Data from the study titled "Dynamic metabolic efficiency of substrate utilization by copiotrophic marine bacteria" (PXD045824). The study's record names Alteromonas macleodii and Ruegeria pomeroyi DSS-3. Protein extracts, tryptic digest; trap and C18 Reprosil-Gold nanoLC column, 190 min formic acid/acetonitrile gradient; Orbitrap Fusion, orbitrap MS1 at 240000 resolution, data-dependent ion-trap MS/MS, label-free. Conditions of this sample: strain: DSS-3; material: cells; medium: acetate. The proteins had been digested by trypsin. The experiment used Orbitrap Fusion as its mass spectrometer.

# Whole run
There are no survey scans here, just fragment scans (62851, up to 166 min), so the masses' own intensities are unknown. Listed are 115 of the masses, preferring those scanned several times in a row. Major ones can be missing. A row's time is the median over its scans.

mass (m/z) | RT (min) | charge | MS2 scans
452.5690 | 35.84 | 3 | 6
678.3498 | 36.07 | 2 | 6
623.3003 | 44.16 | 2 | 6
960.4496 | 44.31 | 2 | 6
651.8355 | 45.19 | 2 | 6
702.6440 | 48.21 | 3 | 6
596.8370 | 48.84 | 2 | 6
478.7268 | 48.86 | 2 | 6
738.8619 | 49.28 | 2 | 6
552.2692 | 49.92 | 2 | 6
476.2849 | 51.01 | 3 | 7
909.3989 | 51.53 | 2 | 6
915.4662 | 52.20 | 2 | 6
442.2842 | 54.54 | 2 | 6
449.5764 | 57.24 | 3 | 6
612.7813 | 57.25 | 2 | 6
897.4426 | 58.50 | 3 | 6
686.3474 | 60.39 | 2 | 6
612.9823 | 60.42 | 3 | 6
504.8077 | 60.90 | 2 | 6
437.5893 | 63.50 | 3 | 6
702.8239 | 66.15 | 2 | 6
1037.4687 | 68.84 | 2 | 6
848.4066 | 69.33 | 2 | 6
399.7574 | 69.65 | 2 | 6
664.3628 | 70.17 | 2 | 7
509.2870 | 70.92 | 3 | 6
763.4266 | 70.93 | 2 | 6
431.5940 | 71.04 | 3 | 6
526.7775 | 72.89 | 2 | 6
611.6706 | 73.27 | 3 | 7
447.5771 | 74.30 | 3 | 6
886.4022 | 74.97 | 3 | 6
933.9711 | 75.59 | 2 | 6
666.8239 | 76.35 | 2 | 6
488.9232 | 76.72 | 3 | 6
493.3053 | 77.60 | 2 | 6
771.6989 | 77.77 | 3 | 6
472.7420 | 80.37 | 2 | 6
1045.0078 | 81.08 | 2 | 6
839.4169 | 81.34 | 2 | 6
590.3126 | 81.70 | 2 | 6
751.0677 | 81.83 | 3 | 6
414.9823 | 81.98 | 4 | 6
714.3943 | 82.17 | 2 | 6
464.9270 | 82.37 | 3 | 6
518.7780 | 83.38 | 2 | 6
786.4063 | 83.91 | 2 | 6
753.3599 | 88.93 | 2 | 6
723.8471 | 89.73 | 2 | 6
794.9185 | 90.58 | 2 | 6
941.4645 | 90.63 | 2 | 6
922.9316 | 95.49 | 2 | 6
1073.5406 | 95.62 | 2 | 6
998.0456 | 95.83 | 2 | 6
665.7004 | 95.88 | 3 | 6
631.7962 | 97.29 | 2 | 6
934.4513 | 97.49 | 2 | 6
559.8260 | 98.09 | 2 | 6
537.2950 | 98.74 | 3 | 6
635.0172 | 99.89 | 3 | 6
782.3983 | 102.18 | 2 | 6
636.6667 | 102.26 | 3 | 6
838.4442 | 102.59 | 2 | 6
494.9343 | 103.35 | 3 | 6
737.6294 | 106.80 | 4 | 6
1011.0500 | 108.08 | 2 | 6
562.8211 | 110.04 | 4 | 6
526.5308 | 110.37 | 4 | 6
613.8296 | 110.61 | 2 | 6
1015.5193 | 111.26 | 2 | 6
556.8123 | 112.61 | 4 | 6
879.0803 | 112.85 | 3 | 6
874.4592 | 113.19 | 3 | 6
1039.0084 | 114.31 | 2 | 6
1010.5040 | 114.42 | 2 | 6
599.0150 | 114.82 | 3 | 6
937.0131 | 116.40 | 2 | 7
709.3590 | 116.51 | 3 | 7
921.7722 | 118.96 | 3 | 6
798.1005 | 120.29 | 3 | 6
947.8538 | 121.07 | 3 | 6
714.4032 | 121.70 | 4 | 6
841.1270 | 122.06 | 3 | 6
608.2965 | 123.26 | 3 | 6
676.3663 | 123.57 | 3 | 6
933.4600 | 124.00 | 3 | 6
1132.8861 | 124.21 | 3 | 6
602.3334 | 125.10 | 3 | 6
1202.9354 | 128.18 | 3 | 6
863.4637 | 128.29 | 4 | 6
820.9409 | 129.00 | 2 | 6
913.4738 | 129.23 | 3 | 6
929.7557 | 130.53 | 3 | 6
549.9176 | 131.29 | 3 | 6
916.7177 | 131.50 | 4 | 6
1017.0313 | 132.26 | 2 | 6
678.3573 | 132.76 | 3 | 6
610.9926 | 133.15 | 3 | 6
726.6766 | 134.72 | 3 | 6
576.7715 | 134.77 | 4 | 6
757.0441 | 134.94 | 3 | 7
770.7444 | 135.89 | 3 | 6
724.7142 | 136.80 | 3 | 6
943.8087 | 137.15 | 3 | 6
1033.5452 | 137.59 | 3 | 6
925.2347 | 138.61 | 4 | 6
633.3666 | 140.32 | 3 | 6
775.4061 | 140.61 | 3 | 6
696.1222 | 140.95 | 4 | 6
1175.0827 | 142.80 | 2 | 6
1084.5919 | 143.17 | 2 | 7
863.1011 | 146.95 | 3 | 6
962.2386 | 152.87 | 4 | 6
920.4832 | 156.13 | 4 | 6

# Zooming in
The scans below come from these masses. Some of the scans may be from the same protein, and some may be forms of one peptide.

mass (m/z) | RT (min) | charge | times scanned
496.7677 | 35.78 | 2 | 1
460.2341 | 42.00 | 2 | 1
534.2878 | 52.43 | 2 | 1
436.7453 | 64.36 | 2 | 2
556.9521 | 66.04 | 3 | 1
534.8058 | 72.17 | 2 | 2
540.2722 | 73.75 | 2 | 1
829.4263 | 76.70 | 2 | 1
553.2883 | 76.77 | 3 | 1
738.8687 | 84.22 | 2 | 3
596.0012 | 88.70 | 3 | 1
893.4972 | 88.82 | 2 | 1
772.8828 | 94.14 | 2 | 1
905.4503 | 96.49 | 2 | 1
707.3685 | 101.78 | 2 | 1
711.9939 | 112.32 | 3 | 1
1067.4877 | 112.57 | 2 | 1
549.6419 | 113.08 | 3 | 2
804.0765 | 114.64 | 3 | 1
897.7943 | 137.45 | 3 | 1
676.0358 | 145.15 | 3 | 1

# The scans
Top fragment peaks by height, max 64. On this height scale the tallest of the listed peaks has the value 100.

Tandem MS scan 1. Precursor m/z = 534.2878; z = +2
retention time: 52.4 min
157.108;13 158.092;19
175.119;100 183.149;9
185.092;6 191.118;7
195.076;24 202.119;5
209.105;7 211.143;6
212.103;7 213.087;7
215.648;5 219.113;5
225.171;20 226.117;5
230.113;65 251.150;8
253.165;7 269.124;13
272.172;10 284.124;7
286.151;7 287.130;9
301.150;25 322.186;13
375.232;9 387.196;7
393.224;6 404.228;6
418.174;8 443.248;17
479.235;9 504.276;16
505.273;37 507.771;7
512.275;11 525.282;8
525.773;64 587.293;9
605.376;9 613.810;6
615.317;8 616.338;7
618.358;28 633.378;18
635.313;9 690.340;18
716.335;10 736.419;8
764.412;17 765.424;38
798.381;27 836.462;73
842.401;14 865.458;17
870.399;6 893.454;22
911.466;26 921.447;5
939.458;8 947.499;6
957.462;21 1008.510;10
Peak identities:
175.12 y1
635.31 y5
798.38 y6
911.47 y7
764.41 b6
893.45 b7
157.11 y1-H2O
158.09 y1-NH3
286.15 y2-H2O
418.17 y3-NH3
253.17 b2-NH3
736.42 a6
865.46 a7
525.28 parent-H2O++
525.77 parent-NH3++
Best match: RLYTVMER
How sure: near certain, 99%
Protein: ATP-dependent protease ATPase subunit HslU (hslU, Q5LLP0)

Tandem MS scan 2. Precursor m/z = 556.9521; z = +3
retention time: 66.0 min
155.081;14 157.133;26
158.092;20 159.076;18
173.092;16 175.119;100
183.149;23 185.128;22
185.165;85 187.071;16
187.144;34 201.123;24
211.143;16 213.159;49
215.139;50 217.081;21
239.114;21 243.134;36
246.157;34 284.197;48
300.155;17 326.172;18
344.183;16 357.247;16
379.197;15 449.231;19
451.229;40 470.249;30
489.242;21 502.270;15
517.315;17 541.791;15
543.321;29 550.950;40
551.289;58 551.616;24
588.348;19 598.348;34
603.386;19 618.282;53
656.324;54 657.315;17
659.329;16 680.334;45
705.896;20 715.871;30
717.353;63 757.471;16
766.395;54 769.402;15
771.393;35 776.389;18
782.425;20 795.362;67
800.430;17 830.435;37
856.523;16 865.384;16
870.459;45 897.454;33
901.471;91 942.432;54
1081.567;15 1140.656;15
Peak identities:
175.12 y1
451.23 y3
776.39 y6
502.27 y8++
659.33 y11++
715.87 y12++
766.40 y13++
239.11 b2
551.29 b5
158.09 y1-NH3
550.95 parent-H2O+++
326.17 PLD internal
Best match: HTLAQDRAPLDFER
How sure: near certain, 99%
Protein: Uncharacterized protein (SPO3221, Q5LNI3)

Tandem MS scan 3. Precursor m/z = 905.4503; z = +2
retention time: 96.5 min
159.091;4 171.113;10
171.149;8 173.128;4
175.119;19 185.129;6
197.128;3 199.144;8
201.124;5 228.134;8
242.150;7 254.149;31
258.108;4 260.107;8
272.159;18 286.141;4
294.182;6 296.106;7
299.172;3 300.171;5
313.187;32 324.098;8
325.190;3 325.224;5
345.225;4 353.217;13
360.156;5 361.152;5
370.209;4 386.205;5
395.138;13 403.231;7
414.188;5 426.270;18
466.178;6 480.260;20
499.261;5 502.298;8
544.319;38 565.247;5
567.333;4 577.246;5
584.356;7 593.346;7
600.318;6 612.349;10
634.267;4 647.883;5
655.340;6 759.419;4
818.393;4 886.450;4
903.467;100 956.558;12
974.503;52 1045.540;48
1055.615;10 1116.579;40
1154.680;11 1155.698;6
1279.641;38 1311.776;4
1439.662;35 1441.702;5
Peak identities:
175.12 y1
345.23 y3
544.32 y5
903.47 y8
974.50 y9
1045.54 y10
1116.58 y11
1279.64 y12
1439.66 y13
171.11 b2
272.16 b3
254.15 b3-H2O
353.22 b4-H2O
818.39 b8-H2O
173.13 TV-CO internal
201.12 TV internal
260.11 VC(cam) internal
296.11 C(cam)Y-CO internal
299.17 QAV internal
324.10 C(cam)Y internal
360.16 PFD internal
361.15 TVC(cam) internal
370.21 AQAV internal
395.14 C(cam)YA internal
466.18 C(cam)YAA internal
Best match: GLTVC(cam)YAAAPFDAQAVR
How sure: near certain, 99%
Protein: Ribokinase (rbsK, Q5LWG8)

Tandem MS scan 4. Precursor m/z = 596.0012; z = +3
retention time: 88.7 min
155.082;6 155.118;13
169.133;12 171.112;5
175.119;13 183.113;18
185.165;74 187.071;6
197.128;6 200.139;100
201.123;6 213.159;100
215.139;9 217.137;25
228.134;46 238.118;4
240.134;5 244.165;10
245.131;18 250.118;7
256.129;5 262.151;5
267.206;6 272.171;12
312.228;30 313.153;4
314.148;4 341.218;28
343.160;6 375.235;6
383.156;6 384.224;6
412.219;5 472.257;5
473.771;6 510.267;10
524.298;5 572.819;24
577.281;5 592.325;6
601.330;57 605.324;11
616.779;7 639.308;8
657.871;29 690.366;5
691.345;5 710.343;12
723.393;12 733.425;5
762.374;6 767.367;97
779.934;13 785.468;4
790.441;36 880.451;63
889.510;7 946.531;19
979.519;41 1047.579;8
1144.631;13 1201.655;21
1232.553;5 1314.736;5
Peak identities:
175.12 y1
262.15 y2
375.24 y3
605.32 y5
733.43 y6
790.44 y7
889.51 y8
946.53 y9
473.77 y9++
1047.58 y10
524.30 y10++
1144.63 y11
572.82 y11++
1201.66 y12
601.33 y12++
1314.74 y13
657.87 y13++
723.39 y14++
779.93 y15++
228.13 b2
341.22 b3
472.26 b4
592.33 y12-H2O++
880.45 b9-NH3
979.52 b10-NH3
200.14 a2
155.08 GP internal
171.11 IG internal
183.11 IS-H2O internal
201.12 IS internal
217.14 LM-CO internal
238.12 GPT-H2O internal
245.13 LM internal
256.13 GPT internal
313.15 GPTG internal
412.22 PTGVG internal
Best match: NILMIGPTGVGKTEISR
How sure: near certain, 99%
Protein: ATP-dependent protease ATPase subunit HslU (hslU, Q5LLP0)

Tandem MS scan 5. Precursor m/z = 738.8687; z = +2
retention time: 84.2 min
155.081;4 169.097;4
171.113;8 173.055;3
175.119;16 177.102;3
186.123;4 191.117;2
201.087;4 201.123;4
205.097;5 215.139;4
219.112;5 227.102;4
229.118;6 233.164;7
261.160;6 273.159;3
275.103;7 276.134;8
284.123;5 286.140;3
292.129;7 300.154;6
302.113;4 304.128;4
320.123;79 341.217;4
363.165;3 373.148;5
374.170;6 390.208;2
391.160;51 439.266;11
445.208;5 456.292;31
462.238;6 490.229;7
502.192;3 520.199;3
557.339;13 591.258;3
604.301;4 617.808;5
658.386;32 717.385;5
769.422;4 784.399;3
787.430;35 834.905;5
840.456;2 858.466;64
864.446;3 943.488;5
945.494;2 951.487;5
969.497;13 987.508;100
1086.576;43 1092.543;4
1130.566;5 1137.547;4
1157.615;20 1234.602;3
Peak identities:
175.12 y1
456.29 y4
557.34 y5
658.39 y6
787.43 y7
858.47 y8
987.51 y9
1086.58 y10
1157.62 y11
173.06 b2
320.12 b3
391.16 b4
490.23 b5
439.27 y4-NH3
769.42 y7-H2O
840.46 y8-H2O
969.50 y9-H2O
302.11 b3-H2O
373.15 b4-H2O
292.13 a3
363.17 a4
169.10 PA internal
171.11 AV internal
177.10 GF-CO internal
191.12 FA-CO internal
201.09 EA internal
201.12 VE-CO internal
205.10 GF internal
219.11 FA internal
229.12 VE internal
276.13 GFA internal
300.15 AVE internal
Best match: DGFAVEAETTPALR
How sure: near certain, 99%
Protein: Uncharacterized protein (SPO3221, Q5LNI3)

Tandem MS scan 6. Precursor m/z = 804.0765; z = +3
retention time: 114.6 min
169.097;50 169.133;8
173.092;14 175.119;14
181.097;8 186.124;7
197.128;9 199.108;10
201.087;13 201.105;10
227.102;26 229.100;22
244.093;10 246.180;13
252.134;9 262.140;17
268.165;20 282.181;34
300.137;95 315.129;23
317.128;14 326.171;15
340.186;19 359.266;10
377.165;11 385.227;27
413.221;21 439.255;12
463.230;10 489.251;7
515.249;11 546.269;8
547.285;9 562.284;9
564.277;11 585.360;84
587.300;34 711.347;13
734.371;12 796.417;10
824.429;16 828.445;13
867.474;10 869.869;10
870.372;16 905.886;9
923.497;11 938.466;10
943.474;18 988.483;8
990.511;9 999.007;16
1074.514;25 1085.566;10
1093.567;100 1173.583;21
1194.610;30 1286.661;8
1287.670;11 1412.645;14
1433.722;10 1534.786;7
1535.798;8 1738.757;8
Peak identities: none made
Best match: unidentified
Several fragments fit a peptide of similar m/z: MPAIPVEHTFIVMDQDPELVK, 3+, precursor 803.74. Ions: b2 229.10, y2 246.18, b3 300.14, y3 359.27, b4 413.22, y5 585.36, y7 828.45, y8 943.47, y9 1074.51, y10 1173.58, y11 1286.66, y13 1534.79

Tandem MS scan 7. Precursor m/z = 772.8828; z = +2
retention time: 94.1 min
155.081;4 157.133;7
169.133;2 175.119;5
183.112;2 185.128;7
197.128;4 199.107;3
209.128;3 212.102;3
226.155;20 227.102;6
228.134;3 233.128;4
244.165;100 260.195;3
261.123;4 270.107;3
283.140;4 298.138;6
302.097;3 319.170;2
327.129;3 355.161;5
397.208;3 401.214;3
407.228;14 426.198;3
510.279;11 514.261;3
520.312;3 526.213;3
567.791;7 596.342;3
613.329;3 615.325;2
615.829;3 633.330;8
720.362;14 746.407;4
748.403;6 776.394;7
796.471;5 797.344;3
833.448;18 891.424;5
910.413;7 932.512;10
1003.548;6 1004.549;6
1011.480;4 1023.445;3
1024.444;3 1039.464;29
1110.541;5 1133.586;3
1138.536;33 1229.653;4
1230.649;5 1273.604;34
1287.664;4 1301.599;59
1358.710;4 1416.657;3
Peak identities:
244.17 y2
407.23 y3
510.28 y8++
567.79 y9++
526.21 b5
1039.46 b9
1138.54 b10
1301.60 b11
226.16 y2-H2O
197.13 a2
1110.54 a10
1273.60 a11
233.13 YP-CO internal
261.12 YP internal
302.10 ADD internal
514.26 LRDE internal
Best match: (pyro)-QLADDLRDEVYPK
How sure: near certain, 99%
Protein: ATP-dependent protease ATPase subunit HslU (hslU, Q5LLP0)
Further peaks fit a co-eluting peptide: ALAGPEAVLSGSGLSGR, 2+, precursor 771.42. Ions: y1 175.12, b2 185.13, y3 319.17, y7 633.33, y8 720.36, y9 833.45, y10 932.51, y11 1003.55, y13 1229.65

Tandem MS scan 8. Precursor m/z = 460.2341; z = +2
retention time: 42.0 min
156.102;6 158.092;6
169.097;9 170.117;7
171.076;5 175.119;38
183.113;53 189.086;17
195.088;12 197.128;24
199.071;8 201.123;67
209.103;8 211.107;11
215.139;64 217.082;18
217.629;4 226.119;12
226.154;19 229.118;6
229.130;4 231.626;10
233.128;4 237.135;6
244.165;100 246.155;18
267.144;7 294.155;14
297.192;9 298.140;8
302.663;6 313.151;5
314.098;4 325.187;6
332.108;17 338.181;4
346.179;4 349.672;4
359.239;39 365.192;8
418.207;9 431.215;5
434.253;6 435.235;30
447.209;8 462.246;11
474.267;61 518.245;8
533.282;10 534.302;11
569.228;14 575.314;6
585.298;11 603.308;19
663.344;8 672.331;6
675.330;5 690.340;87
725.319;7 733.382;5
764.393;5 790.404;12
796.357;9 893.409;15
Peak identities:
175.12 y1
246.16 y2
359.24 y3
474.27 y4
603.31 y5
690.34 y6
229.12 b2
158.09 y1-NH3
229.13 y2-NH3
585.30 y5-H2O
672.33 y6-H2O
211.11 b2-H2O
298.14 b3-H2O
201.12 a2
314.10 SED-H2O internal
332.11 SED internal
Best match: EVSEDLAR selected as M+1
How sure: near certain, 99%
Protein: Uncharacterized protein (SPO3221, Q5LNI3)

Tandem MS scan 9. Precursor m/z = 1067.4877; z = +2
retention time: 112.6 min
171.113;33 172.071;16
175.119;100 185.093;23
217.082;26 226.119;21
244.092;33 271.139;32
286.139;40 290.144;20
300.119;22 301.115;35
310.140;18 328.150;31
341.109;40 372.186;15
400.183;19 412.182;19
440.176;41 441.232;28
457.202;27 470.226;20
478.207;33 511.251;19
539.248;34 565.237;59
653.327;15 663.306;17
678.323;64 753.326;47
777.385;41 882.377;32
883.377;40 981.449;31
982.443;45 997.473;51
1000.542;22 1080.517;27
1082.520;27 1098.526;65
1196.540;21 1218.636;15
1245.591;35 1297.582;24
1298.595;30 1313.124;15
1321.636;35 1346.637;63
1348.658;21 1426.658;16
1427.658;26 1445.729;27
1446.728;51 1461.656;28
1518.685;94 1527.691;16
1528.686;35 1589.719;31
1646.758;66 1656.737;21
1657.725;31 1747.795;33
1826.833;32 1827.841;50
Peak identities:
175.12 y1
290.14 y2
478.21 y4
565.24 y5
678.32 y6
777.39 y7
997.47 y9
1098.53 y10
1245.59 y11
1346.64 y12
1461.66 y13
1518.69 y14
1589.72 y15
1646.76 y16
1747.80 y17
982.44 y19++
171.11 b2
286.14 b3
1080.52 y10-H2O
470.23 b5-H2O
1826.83 b19-H2O
217.08 DT internal
244.09 AGD internal
301.12 GAGD internal
1827.84 b19-H2O 13C
Best match: AVDTTGAGDTFTGYVLSGMDR
How sure: near certain, 99%
Protein: Ribokinase (rbsK, Q5LWG8)

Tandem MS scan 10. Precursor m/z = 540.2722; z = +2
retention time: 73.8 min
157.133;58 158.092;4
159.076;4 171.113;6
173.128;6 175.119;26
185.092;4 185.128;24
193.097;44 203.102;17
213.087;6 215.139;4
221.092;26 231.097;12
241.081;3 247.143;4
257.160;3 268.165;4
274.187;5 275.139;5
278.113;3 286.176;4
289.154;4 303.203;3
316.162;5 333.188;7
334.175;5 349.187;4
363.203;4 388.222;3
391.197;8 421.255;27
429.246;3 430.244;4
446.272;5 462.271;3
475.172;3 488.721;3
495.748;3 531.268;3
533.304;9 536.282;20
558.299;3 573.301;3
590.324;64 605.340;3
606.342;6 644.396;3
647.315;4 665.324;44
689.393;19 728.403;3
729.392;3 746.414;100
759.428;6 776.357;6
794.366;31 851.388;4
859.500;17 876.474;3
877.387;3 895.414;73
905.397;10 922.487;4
Peak identities:
175.12 y1
274.19 y2
421.26 y3
536.28 y4
665.32 y5
794.37 y6
895.41 y7
185.13 b2
286.18 b3
158.09 y1-NH3
257.16 y2-NH3
647.32 y5-H2O
776.36 y6-H2O
495.75 y8-H2O++
268.17 b3-H2O
157.13 a2
531.27 parent-H2O++
203.10 TE-CO internal
213.09 TE-H2O internal
215.14 LT internal
231.10 TE internal
247.14 FV internal
Best match: ALTEEDFVR
How sure: near certain, 99%
Protein: ATP-dependent protease ATPase subunit HslU (hslU, Q5LLP0)
Further peaks fit a co-eluting peptide: GYIGVGSLGTR, 2+, precursor 540.30. Ions: b2 221.09, y3 333.19, b3 334.18, b4 391.20, y4 446.27, y5 533.30, y6 590.32, y7 689.39, y8 746.41, y9 859.50

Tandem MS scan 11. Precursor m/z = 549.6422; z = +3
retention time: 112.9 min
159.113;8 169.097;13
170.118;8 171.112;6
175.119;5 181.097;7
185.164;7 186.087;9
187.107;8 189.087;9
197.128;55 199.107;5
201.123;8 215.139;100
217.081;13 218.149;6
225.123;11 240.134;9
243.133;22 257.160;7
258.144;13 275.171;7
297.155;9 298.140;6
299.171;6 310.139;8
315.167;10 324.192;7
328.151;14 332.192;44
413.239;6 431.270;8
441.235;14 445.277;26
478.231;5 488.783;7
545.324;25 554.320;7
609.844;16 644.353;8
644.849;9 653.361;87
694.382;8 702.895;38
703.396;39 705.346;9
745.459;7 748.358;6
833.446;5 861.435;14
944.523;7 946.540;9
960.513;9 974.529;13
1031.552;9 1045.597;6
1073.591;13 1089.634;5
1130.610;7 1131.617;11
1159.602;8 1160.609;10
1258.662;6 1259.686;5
Peak identities:
275.17 y2
332.19 y3
445.28 y4
431.27 y7++
488.78 y8++
1089.63 y9
545.32 y9++
609.84 y10++
653.36 y11++
702.90 y12++
243.13 b2
257.16 y2-H2O
258.14 y2-NH3
315.17 y3-NH3
644.35 y11-H2O++
644.85 y11-NH3++
694.38 y12-NH3++
225.12 b2-H2O
324.19 b3-H2O
215.14 a2
159.11 VS-CO internal
169.10 VS-H2O internal
171.11 IG internal
186.09 GQ internal
187.11 VS internal
189.09 SE-CO internal
217.08 SE internal
299.17 IGQ internal
703.40 y12++ 13C
Best match: EIVSELDRFIIGQK
How sure: near certain, 99%
Protein: ATP-dependent protease ATPase subunit HslU (hslU, Q5LLP0)

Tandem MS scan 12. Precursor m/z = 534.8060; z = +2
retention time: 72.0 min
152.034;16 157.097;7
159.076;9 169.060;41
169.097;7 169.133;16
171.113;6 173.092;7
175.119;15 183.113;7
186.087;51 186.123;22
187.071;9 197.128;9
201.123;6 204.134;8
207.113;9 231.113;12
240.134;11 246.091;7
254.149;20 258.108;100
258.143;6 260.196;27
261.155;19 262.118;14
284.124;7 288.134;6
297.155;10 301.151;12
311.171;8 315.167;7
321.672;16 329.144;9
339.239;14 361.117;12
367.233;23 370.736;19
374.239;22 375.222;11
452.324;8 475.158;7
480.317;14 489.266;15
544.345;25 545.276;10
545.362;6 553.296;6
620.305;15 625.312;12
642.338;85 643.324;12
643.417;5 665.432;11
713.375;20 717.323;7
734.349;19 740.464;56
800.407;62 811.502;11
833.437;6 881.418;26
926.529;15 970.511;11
Peak identities:
204.13 y2
261.16 y3
374.24 y4
544.35 y6
643.42 y7
740.46 y8
370.74 y8++
811.50 y9
926.53 y10
258.11 b3
329.14 b4
186.12 y2-H2O
301.15 a4
254.15 PVG internal
284.12 DAP internal
367.23 PVGL internal
480.32 PVGLL internal
Best match: AADAPVGLLGKG
How sure: near certain, 99%
Protein: Uncharacterized protein (SPO3221, Q5LNI3)
Further peaks fit a co-eluting peptide: GQFNMNDLK, 2+, precursor 533.75. Ions: b2 186.09, y2 260.20, y3 375.22, y4 489.27, y5 620.31, y6 734.35, y7 881.42

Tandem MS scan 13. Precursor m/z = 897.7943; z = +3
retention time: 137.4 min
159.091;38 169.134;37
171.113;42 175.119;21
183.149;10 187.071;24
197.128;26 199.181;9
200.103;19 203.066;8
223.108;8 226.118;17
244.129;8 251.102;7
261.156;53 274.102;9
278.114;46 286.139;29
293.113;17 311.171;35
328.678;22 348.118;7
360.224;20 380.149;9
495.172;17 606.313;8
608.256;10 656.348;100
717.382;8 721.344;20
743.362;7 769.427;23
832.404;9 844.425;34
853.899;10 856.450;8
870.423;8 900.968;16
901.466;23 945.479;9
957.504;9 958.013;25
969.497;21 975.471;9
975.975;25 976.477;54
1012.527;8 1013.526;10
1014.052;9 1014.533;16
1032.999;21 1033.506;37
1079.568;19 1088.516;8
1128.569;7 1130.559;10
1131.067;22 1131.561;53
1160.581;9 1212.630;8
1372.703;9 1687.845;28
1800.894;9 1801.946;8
Peak identities:
261.16 y2
360.22 y3
717.38 y6
832.40 y7
945.48 y8
1687.85 y15
844.43 y15++
1800.89 y16
900.97 y16++
957.50 y17++
1014.05 y18++
171.11 b2
286.14 b3
244.13 y2-NH3
274.10 ADS internal
495.17 DSYE internal
901.47 y16++ 13C
Best match: VADSYEILIGEEADKLLDDELVNK
How sure: very likely, 90%
Protein: ATP-dependent protease ATPase subunit HslU (hslU, Q5LLP0)

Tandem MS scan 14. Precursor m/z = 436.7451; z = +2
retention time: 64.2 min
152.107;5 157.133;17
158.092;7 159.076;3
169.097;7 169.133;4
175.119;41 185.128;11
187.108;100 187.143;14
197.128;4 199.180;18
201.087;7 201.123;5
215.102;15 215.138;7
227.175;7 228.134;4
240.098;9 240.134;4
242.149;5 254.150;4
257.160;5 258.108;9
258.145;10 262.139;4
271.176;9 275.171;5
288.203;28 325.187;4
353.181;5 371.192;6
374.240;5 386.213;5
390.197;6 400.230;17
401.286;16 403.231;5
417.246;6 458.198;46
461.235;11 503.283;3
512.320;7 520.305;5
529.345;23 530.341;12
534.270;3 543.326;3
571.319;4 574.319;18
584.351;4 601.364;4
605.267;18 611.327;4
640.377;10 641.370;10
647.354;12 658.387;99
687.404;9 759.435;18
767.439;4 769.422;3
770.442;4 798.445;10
Peak identities:
175.12 y1
288.20 y2
401.29 y3
529.35 y4
658.39 y5
215.10 b2
158.09 y1-NH3
271.18 y2-NH3
512.32 y4-NH3
640.38 y5-H2O
187.11 a2
199.18 II-CO internal
227.18 II internal
240.10 EQ-H2O internal
242.15 QI internal
258.11 EQ internal
353.18 EQI-H2O internal
371.19 EQI internal
Best match: DVEQIIR
How sure: near certain, 99%
Protein: ATP-dependent protease ATPase subunit HslU (hslU, Q5LLP0)
Further peaks fit a co-eluting peptide: VRDSIVAGIPAGR, 3+, precursor 437.59. Ions: y4 400.23, b5 571.32, y7 641.37, b8 798.45

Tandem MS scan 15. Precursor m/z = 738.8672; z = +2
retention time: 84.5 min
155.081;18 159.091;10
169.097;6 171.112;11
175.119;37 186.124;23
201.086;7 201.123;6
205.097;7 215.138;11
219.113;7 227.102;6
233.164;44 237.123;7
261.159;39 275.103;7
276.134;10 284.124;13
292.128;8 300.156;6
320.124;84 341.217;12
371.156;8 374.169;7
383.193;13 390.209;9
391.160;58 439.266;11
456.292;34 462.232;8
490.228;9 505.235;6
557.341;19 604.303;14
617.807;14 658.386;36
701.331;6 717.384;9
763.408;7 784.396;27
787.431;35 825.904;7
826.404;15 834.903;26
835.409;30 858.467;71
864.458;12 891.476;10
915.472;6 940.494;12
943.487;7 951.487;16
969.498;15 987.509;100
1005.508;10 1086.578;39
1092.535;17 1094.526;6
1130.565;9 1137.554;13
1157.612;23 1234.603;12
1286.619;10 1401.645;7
Same precursor as scan 5 and at about the same time. Recurring here: scan 5's y4, y5, y6, y7, y8, y9, y10 and y11.
Peak identities:
175.12 y1
456.29 y4
557.34 y5
658.39 y6
787.43 y7
858.47 y8
987.51 y9
1086.58 y10
1157.61 y11
320.12 b3
391.16 b4
490.23 b5
439.27 y4-NH3
969.50 y9-H2O
292.13 a3
462.23 a5
169.10 PA internal
171.11 AV internal
201.09 EA internal
205.10 GF internal
219.11 FA internal
276.13 GFA internal
300.16 AVE internal
Best match: DGFAVEAETTPALR
How sure: near certain, 99%
Protein: Uncharacterized protein (SPO3221, Q5LNI3)

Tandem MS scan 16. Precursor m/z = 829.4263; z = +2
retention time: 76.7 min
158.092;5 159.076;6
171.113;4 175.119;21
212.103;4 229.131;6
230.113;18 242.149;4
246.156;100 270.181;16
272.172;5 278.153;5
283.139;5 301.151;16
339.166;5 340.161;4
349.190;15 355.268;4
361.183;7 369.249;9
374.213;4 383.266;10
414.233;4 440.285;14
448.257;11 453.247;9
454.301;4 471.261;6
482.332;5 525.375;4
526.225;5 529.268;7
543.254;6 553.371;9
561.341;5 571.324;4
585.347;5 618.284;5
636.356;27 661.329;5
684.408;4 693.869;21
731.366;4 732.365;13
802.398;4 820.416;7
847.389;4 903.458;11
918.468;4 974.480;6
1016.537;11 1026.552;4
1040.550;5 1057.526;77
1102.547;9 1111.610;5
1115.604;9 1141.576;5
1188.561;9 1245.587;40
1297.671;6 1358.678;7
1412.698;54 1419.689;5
Peak identities:
175.12 y1
246.16 y2
361.18 y3
618.28 y6
731.37 y7
802.40 y8
903.46 y9
1016.54 y10
1115.60 y11
636.36 y12++
693.87 y13++
543.25 b5
1111.61 b11
1297.67 b13
1412.70 b14
158.09 y1-NH3
229.13 y2-NH3
526.23 b5-NH3
820.42 parent-H2O++
242.15 IAG internal
Best match: AAEDRVITAIAGEDAR
How sure: near certain, 99%
Protein: ATP-dependent protease ATPase subunit HslU (hslU, Q5LLP0)
Further peaks fit a co-eluting peptide: SAAALGMPLDQTEAQR, 2+, precursor 829.91. Ions: b2 159.08, b3 230.11, b4 301.15, y3 374.21, b5 414.23, y6 732.37, y7 847.39, y9 1057.53, y10 1188.56, y11 1245.59, y12 1358.68

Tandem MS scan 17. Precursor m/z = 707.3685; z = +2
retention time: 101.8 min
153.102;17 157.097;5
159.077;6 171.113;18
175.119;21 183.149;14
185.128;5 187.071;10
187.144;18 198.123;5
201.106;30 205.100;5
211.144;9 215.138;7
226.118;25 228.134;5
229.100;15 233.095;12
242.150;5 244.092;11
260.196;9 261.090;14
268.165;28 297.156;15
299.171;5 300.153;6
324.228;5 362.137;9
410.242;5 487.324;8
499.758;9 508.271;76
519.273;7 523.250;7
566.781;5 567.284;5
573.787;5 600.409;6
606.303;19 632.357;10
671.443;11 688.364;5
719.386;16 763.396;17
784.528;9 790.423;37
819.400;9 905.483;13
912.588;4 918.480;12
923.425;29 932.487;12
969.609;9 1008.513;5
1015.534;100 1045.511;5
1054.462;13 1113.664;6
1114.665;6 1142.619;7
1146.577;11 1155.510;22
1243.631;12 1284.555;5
Peak identities:
175.12 y1
606.30 y5
719.39 y6
790.42 y7
918.48 y8
1015.53 y9
508.27 y9++
1146.58 y10
573.79 y10++
1243.63 y11
171.11 b2
268.17 b3
499.76 y9-NH3++
153.10 b2-H2O
183.15 LP-CO internal
185.13 AI internal
187.14 IT-CO internal
198.12 PQ-CO internal
201.11 PM-CO internal
211.14 LP internal
215.14 IT internal
226.12 PQ internal
229.10 PM internal
297.16 PQA internal
410.24 PQAI internal
Best match: GLPMPQAITQAMR
How sure: near certain, 99%
Protein: Ribokinase (rbsK, Q5LWG8)
Further peaks fit a co-eluting peptide: METMC(cam)MLNMVR, 2+, precursor 708.30. Ions: b2 261.09, b3 362.14, y4 519.27, y5 632.36, y6 763.40, y7 923.43, y8 1054.46, y9 1155.51, y10 1284.56

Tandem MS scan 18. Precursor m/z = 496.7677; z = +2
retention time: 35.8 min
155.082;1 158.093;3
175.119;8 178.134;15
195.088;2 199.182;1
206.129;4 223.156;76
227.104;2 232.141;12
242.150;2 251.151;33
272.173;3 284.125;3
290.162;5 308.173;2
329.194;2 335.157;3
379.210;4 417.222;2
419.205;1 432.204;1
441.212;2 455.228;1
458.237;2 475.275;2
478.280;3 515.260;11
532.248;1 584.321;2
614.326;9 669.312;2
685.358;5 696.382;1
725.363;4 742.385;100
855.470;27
Peak identities:
175.12 y1
232.14 y2
458.24 y4
515.26 y5
614.33 y6
685.36 y7
742.39 y8
855.47 y9
251.15 b2
308.17 b3
379.21 b4
478.28 b5
158.09 y1-NH3
441.21 y4-NH3
725.36 y8-NH3
290.16 b3-H2O
223.16 a2
155.08 GP internal
227.10 PE internal
242.15 IGA internal
284.13 GPE internal
Best match: HIGAVGPEGR
How sure: near certain, 99%
Protein: Ribokinase (rbsK, Q5LWG8)

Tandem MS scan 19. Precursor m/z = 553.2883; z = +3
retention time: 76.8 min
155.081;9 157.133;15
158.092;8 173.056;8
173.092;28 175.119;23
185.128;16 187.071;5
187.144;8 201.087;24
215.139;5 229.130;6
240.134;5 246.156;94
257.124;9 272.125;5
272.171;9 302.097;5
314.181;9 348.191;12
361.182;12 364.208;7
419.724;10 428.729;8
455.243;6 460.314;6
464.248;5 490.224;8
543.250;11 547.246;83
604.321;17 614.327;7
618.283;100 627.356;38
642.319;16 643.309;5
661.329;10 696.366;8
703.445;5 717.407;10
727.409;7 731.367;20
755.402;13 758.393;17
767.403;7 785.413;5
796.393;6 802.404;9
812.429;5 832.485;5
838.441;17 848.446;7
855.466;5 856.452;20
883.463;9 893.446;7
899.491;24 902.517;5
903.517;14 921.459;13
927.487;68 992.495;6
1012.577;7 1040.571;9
Same neutral mass as scan 16, in a different charge state and at about the same time. Shared peaks include scan 16's b5, y1, y2, y3, y6, y7 and y8.
Peak identities:
175.12 y1
246.16 y2
361.18 y3
490.22 y4
547.25 y5
618.28 y6
731.37 y7
802.40 y8
758.39 y14++
272.13 b3
543.25 b5
642.32 b6
755.40 b7
856.45 b8
428.73 b8++
927.49 b9
464.25 b9++
1040.57 b10
158.09 y1-NH3
229.13 y2-NH3
627.36 y12-H2O++
838.44 b8-H2O
419.72 b8-H2O++
455.24 b9-H2O++
614.33 a6
727.41 a7
899.49 a9
1012.58 a10
155.08 TA-H2O internal
157.13 AI-CO internal
173.09 TA internal
185.13 AI internal
187.07 GE internal
187.14 IT-CO internal
201.09 AE internal
215.14 IT internal
302.10 GED internal
Best match: AAEDRVITAIAGEDAR
How sure: near certain, 99%
Protein: ATP-dependent protease ATPase subunit HslU (hslU, Q5LLP0)

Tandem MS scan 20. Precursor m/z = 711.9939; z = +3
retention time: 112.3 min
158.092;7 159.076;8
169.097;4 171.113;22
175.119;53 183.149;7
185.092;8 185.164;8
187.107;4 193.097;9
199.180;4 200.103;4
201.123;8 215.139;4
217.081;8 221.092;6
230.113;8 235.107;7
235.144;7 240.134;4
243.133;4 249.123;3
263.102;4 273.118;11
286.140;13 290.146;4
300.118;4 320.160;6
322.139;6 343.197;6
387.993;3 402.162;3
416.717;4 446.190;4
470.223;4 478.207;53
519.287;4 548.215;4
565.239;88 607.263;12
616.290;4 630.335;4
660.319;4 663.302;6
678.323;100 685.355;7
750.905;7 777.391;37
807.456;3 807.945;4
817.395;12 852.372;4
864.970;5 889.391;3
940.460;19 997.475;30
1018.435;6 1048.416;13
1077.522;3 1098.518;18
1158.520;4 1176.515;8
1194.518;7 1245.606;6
Same neutral mass as scan 9, at another charge and at about the same time. Shared peaks include that scan's y1, y2, y4, y5, y6, y7, y9 and y10.
Peak identities:
175.12 y1
290.15 y2
478.21 y4
565.24 y5
678.32 y6
777.39 y7
940.46 y8
997.48 y9
1098.52 y10
171.11 b2
286.14 b3
616.29 b7
889.39 b10
1194.52 b13
158.09 y1-NH3
273.12 y2-NH3
548.22 y5-NH3
470.22 b5-H2O
1176.52 b13-H2O
159.08 TG internal
193.10 GY-CO internal
201.12 LS internal
217.08 DT internal
221.09 GY internal
230.11 TGA internal
249.12 TF internal
320.16 GYV internal
322.14 TGY internal
Best match: AVDTTGAGDTFTGYVLSGMDR
How sure: near certain, 99%
Protein: Ribokinase (rbsK, Q5LWG8)

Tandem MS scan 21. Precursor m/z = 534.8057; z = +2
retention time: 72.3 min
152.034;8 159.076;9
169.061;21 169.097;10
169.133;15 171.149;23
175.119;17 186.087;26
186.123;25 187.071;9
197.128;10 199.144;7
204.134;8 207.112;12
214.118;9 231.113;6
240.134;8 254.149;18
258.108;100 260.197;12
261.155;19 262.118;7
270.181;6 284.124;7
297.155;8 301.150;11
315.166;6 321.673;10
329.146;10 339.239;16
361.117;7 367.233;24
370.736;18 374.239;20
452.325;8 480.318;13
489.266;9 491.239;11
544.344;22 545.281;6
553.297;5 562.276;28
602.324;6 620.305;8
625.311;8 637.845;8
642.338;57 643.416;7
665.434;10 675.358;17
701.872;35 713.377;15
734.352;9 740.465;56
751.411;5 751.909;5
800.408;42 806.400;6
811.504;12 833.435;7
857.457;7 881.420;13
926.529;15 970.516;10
The same precursor as scan 12 and at about the same time. Recurring here: that scan's y3, y4, y6, y7, y8, y8++, y9 and y10.
Peak identities:
204.13 y2
261.16 y3
374.24 y4
544.34 y6
643.42 y7
740.47 y8
370.74 y8++
811.50 y9
926.53 y10
258.11 b3
329.15 b4
186.12 y2-H2O
301.15 a4
254.15 PVG internal
270.18 VGL internal
284.12 DAP internal
367.23 PVGL internal
480.32 PVGLL internal
Best match: AADAPVGLLGKG
How sure: near certain, 99%
Protein: Uncharacterized protein (SPO3221, Q5LNI3)
Further peaks fit a co-eluting peptide: GQFNMNDLK, 2+, precursor 533.75. Ions: b2 186.09, y2 260.20, y4 489.27, y5 620.31, y6 734.35, y7 881.42

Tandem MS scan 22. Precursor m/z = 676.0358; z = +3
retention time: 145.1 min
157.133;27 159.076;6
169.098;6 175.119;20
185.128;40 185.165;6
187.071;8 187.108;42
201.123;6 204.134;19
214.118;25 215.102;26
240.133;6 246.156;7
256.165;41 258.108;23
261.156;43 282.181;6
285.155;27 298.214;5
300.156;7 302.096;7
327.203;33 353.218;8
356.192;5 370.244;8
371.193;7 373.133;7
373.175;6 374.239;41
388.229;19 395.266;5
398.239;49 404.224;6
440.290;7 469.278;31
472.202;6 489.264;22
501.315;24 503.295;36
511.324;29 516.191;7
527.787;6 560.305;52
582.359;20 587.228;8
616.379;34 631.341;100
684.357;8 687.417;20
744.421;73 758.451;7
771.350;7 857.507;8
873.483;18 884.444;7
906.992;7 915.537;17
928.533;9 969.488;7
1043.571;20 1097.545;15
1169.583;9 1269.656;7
Peak identities:
175.12 y1
404.22 y3
503.30 y4
616.38 y5
687.42 y6
758.45 y7
873.48 y8
215.10 b2
472.20 b4
969.49 b8
187.11 a2
Best match: DVEQIIRDLADAAIVQTR
How sure: near certain, 99%
Protein: ATP-dependent protease ATPase subunit HslU (hslU, Q5LLP0)
Further peaks fit a co-eluting peptide: IAAAALAADDVDALLAADLGGK, 3+, precursor 675.70. Ions: b2 185.13, y2 204.13, b3 256.17, y3 261.16, b4 327.20, y4 374.24, b5 398.24, y5 489.26, b6 511.32, y6 560.31, b7 582.36, y7 631.34, y8 744.42, y9 857.51, y11 1043.57, b12 1097.55

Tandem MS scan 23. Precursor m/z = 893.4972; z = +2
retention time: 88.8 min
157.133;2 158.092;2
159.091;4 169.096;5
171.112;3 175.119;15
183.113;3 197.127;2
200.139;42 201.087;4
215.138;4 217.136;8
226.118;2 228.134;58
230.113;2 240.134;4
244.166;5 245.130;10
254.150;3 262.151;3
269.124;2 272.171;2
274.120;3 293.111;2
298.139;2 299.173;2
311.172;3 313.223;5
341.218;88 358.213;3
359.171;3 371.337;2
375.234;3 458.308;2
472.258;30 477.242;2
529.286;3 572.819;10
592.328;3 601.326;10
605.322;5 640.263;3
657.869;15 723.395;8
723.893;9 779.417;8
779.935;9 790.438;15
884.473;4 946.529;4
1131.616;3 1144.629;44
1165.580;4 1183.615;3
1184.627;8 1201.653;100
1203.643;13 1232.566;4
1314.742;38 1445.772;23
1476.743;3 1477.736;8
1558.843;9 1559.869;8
Same neutral mass as scan 4, at another charge and at about the same time. The peaks in common include scan 4's y11, y11++, y12, y12++, y13, y13++, y14++ and y15++.
Peak identities:
175.12 y1
262.15 y2
375.23 y3
605.32 y5
790.44 y7
946.53 y9
1144.63 y11
572.82 y11++
1201.65 y12
601.33 y12++
1314.74 y13
657.87 y13++
1445.77 y14
723.40 y14++
1558.84 y15
779.94 y15++
228.13 b2
341.22 b3
472.26 b4
158.09 y1-NH3
358.21 y3-NH3
1184.63 y12-NH3
592.33 y12-H2O++
200.14 a2
313.22 a3
171.11 IG internal
217.14 LM-CO internal
245.13 LM internal
723.89 y14++ 13C
Best match: NILMIGPTGVGKTEISR
How sure: near certain, 99%
Protein: ATP-dependent protease ATPase subunit HslU (hslU, Q5LLP0)

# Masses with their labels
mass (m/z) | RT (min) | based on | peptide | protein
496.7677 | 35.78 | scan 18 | HIGAVGPEGR | rbsK
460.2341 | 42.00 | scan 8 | EVSEDLAR selected as M+1 | Uncharacterized protein (Q5LNI3)
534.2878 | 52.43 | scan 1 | RLYTVMER | hslU
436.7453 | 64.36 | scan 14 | DVEQIIR | hslU
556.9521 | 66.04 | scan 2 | HTLAQDRAPLDFER | Uncharacterized protein (Q5LNI3)
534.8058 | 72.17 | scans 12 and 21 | AADAPVGLLGKG | Uncharacterized protein (Q5LNI3)
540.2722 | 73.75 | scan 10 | ALTEEDFVR | hslU
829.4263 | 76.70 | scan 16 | AAEDRVITAIAGEDAR | hslU
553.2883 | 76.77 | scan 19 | AAEDRVITAIAGEDAR | hslU
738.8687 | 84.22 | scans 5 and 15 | DGFAVEAETTPALR | Uncharacterized protein (Q5LNI3)
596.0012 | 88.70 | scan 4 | NILMIGPTGVGKTEISR | hslU
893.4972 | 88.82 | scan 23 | NILMIGPTGVGKTEISR | hslU
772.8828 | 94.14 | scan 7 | (pyro)-QLADDLRDEVYPK | hslU
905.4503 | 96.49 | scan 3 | GLTVC(cam)YAAAPFDAQAVR | rbsK
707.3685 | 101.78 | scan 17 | GLPMPQAITQAMR | rbsK
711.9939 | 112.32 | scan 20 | AVDTTGAGDTFTGYVLSGMDR | rbsK
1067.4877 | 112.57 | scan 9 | AVDTTGAGDTFTGYVLSGMDR | rbsK
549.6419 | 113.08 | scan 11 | EIVSELDRFIIGQK | hslU
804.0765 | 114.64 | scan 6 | unknown | -
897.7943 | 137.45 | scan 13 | VADSYEILIGEEADKLLDDELVNK | hslU
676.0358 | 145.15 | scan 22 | DVEQIIRDLADAAIVQTR | hslU

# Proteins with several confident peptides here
- Scans 1, 4, 7, 10, 11, 13, 14, 16, 19, 22 and 23: 9 peptides of ATP-dependent protease ATPase subunit HslU (hslU, Q5LLP0). These scans cover residues 8-21, 39-68, 95-112, 126-141, 210-233, 326-334 and 386-393 of its 435 residues.
- Scans 2, 5, 8, 12, 15 and 21: 4 peptides of Uncharacterized protein (SPO3221, Q5LNI3). These scans cover residues 8-15, 44-57 and 91-116 of its 116 residues.
- Scans 3, 9, 17, 18 and 20: 4 peptides of Ribokinase (rbsK, Q5LWG8). These scans cover residues 56-65, 151-167 and 231-264 of its 290 residues.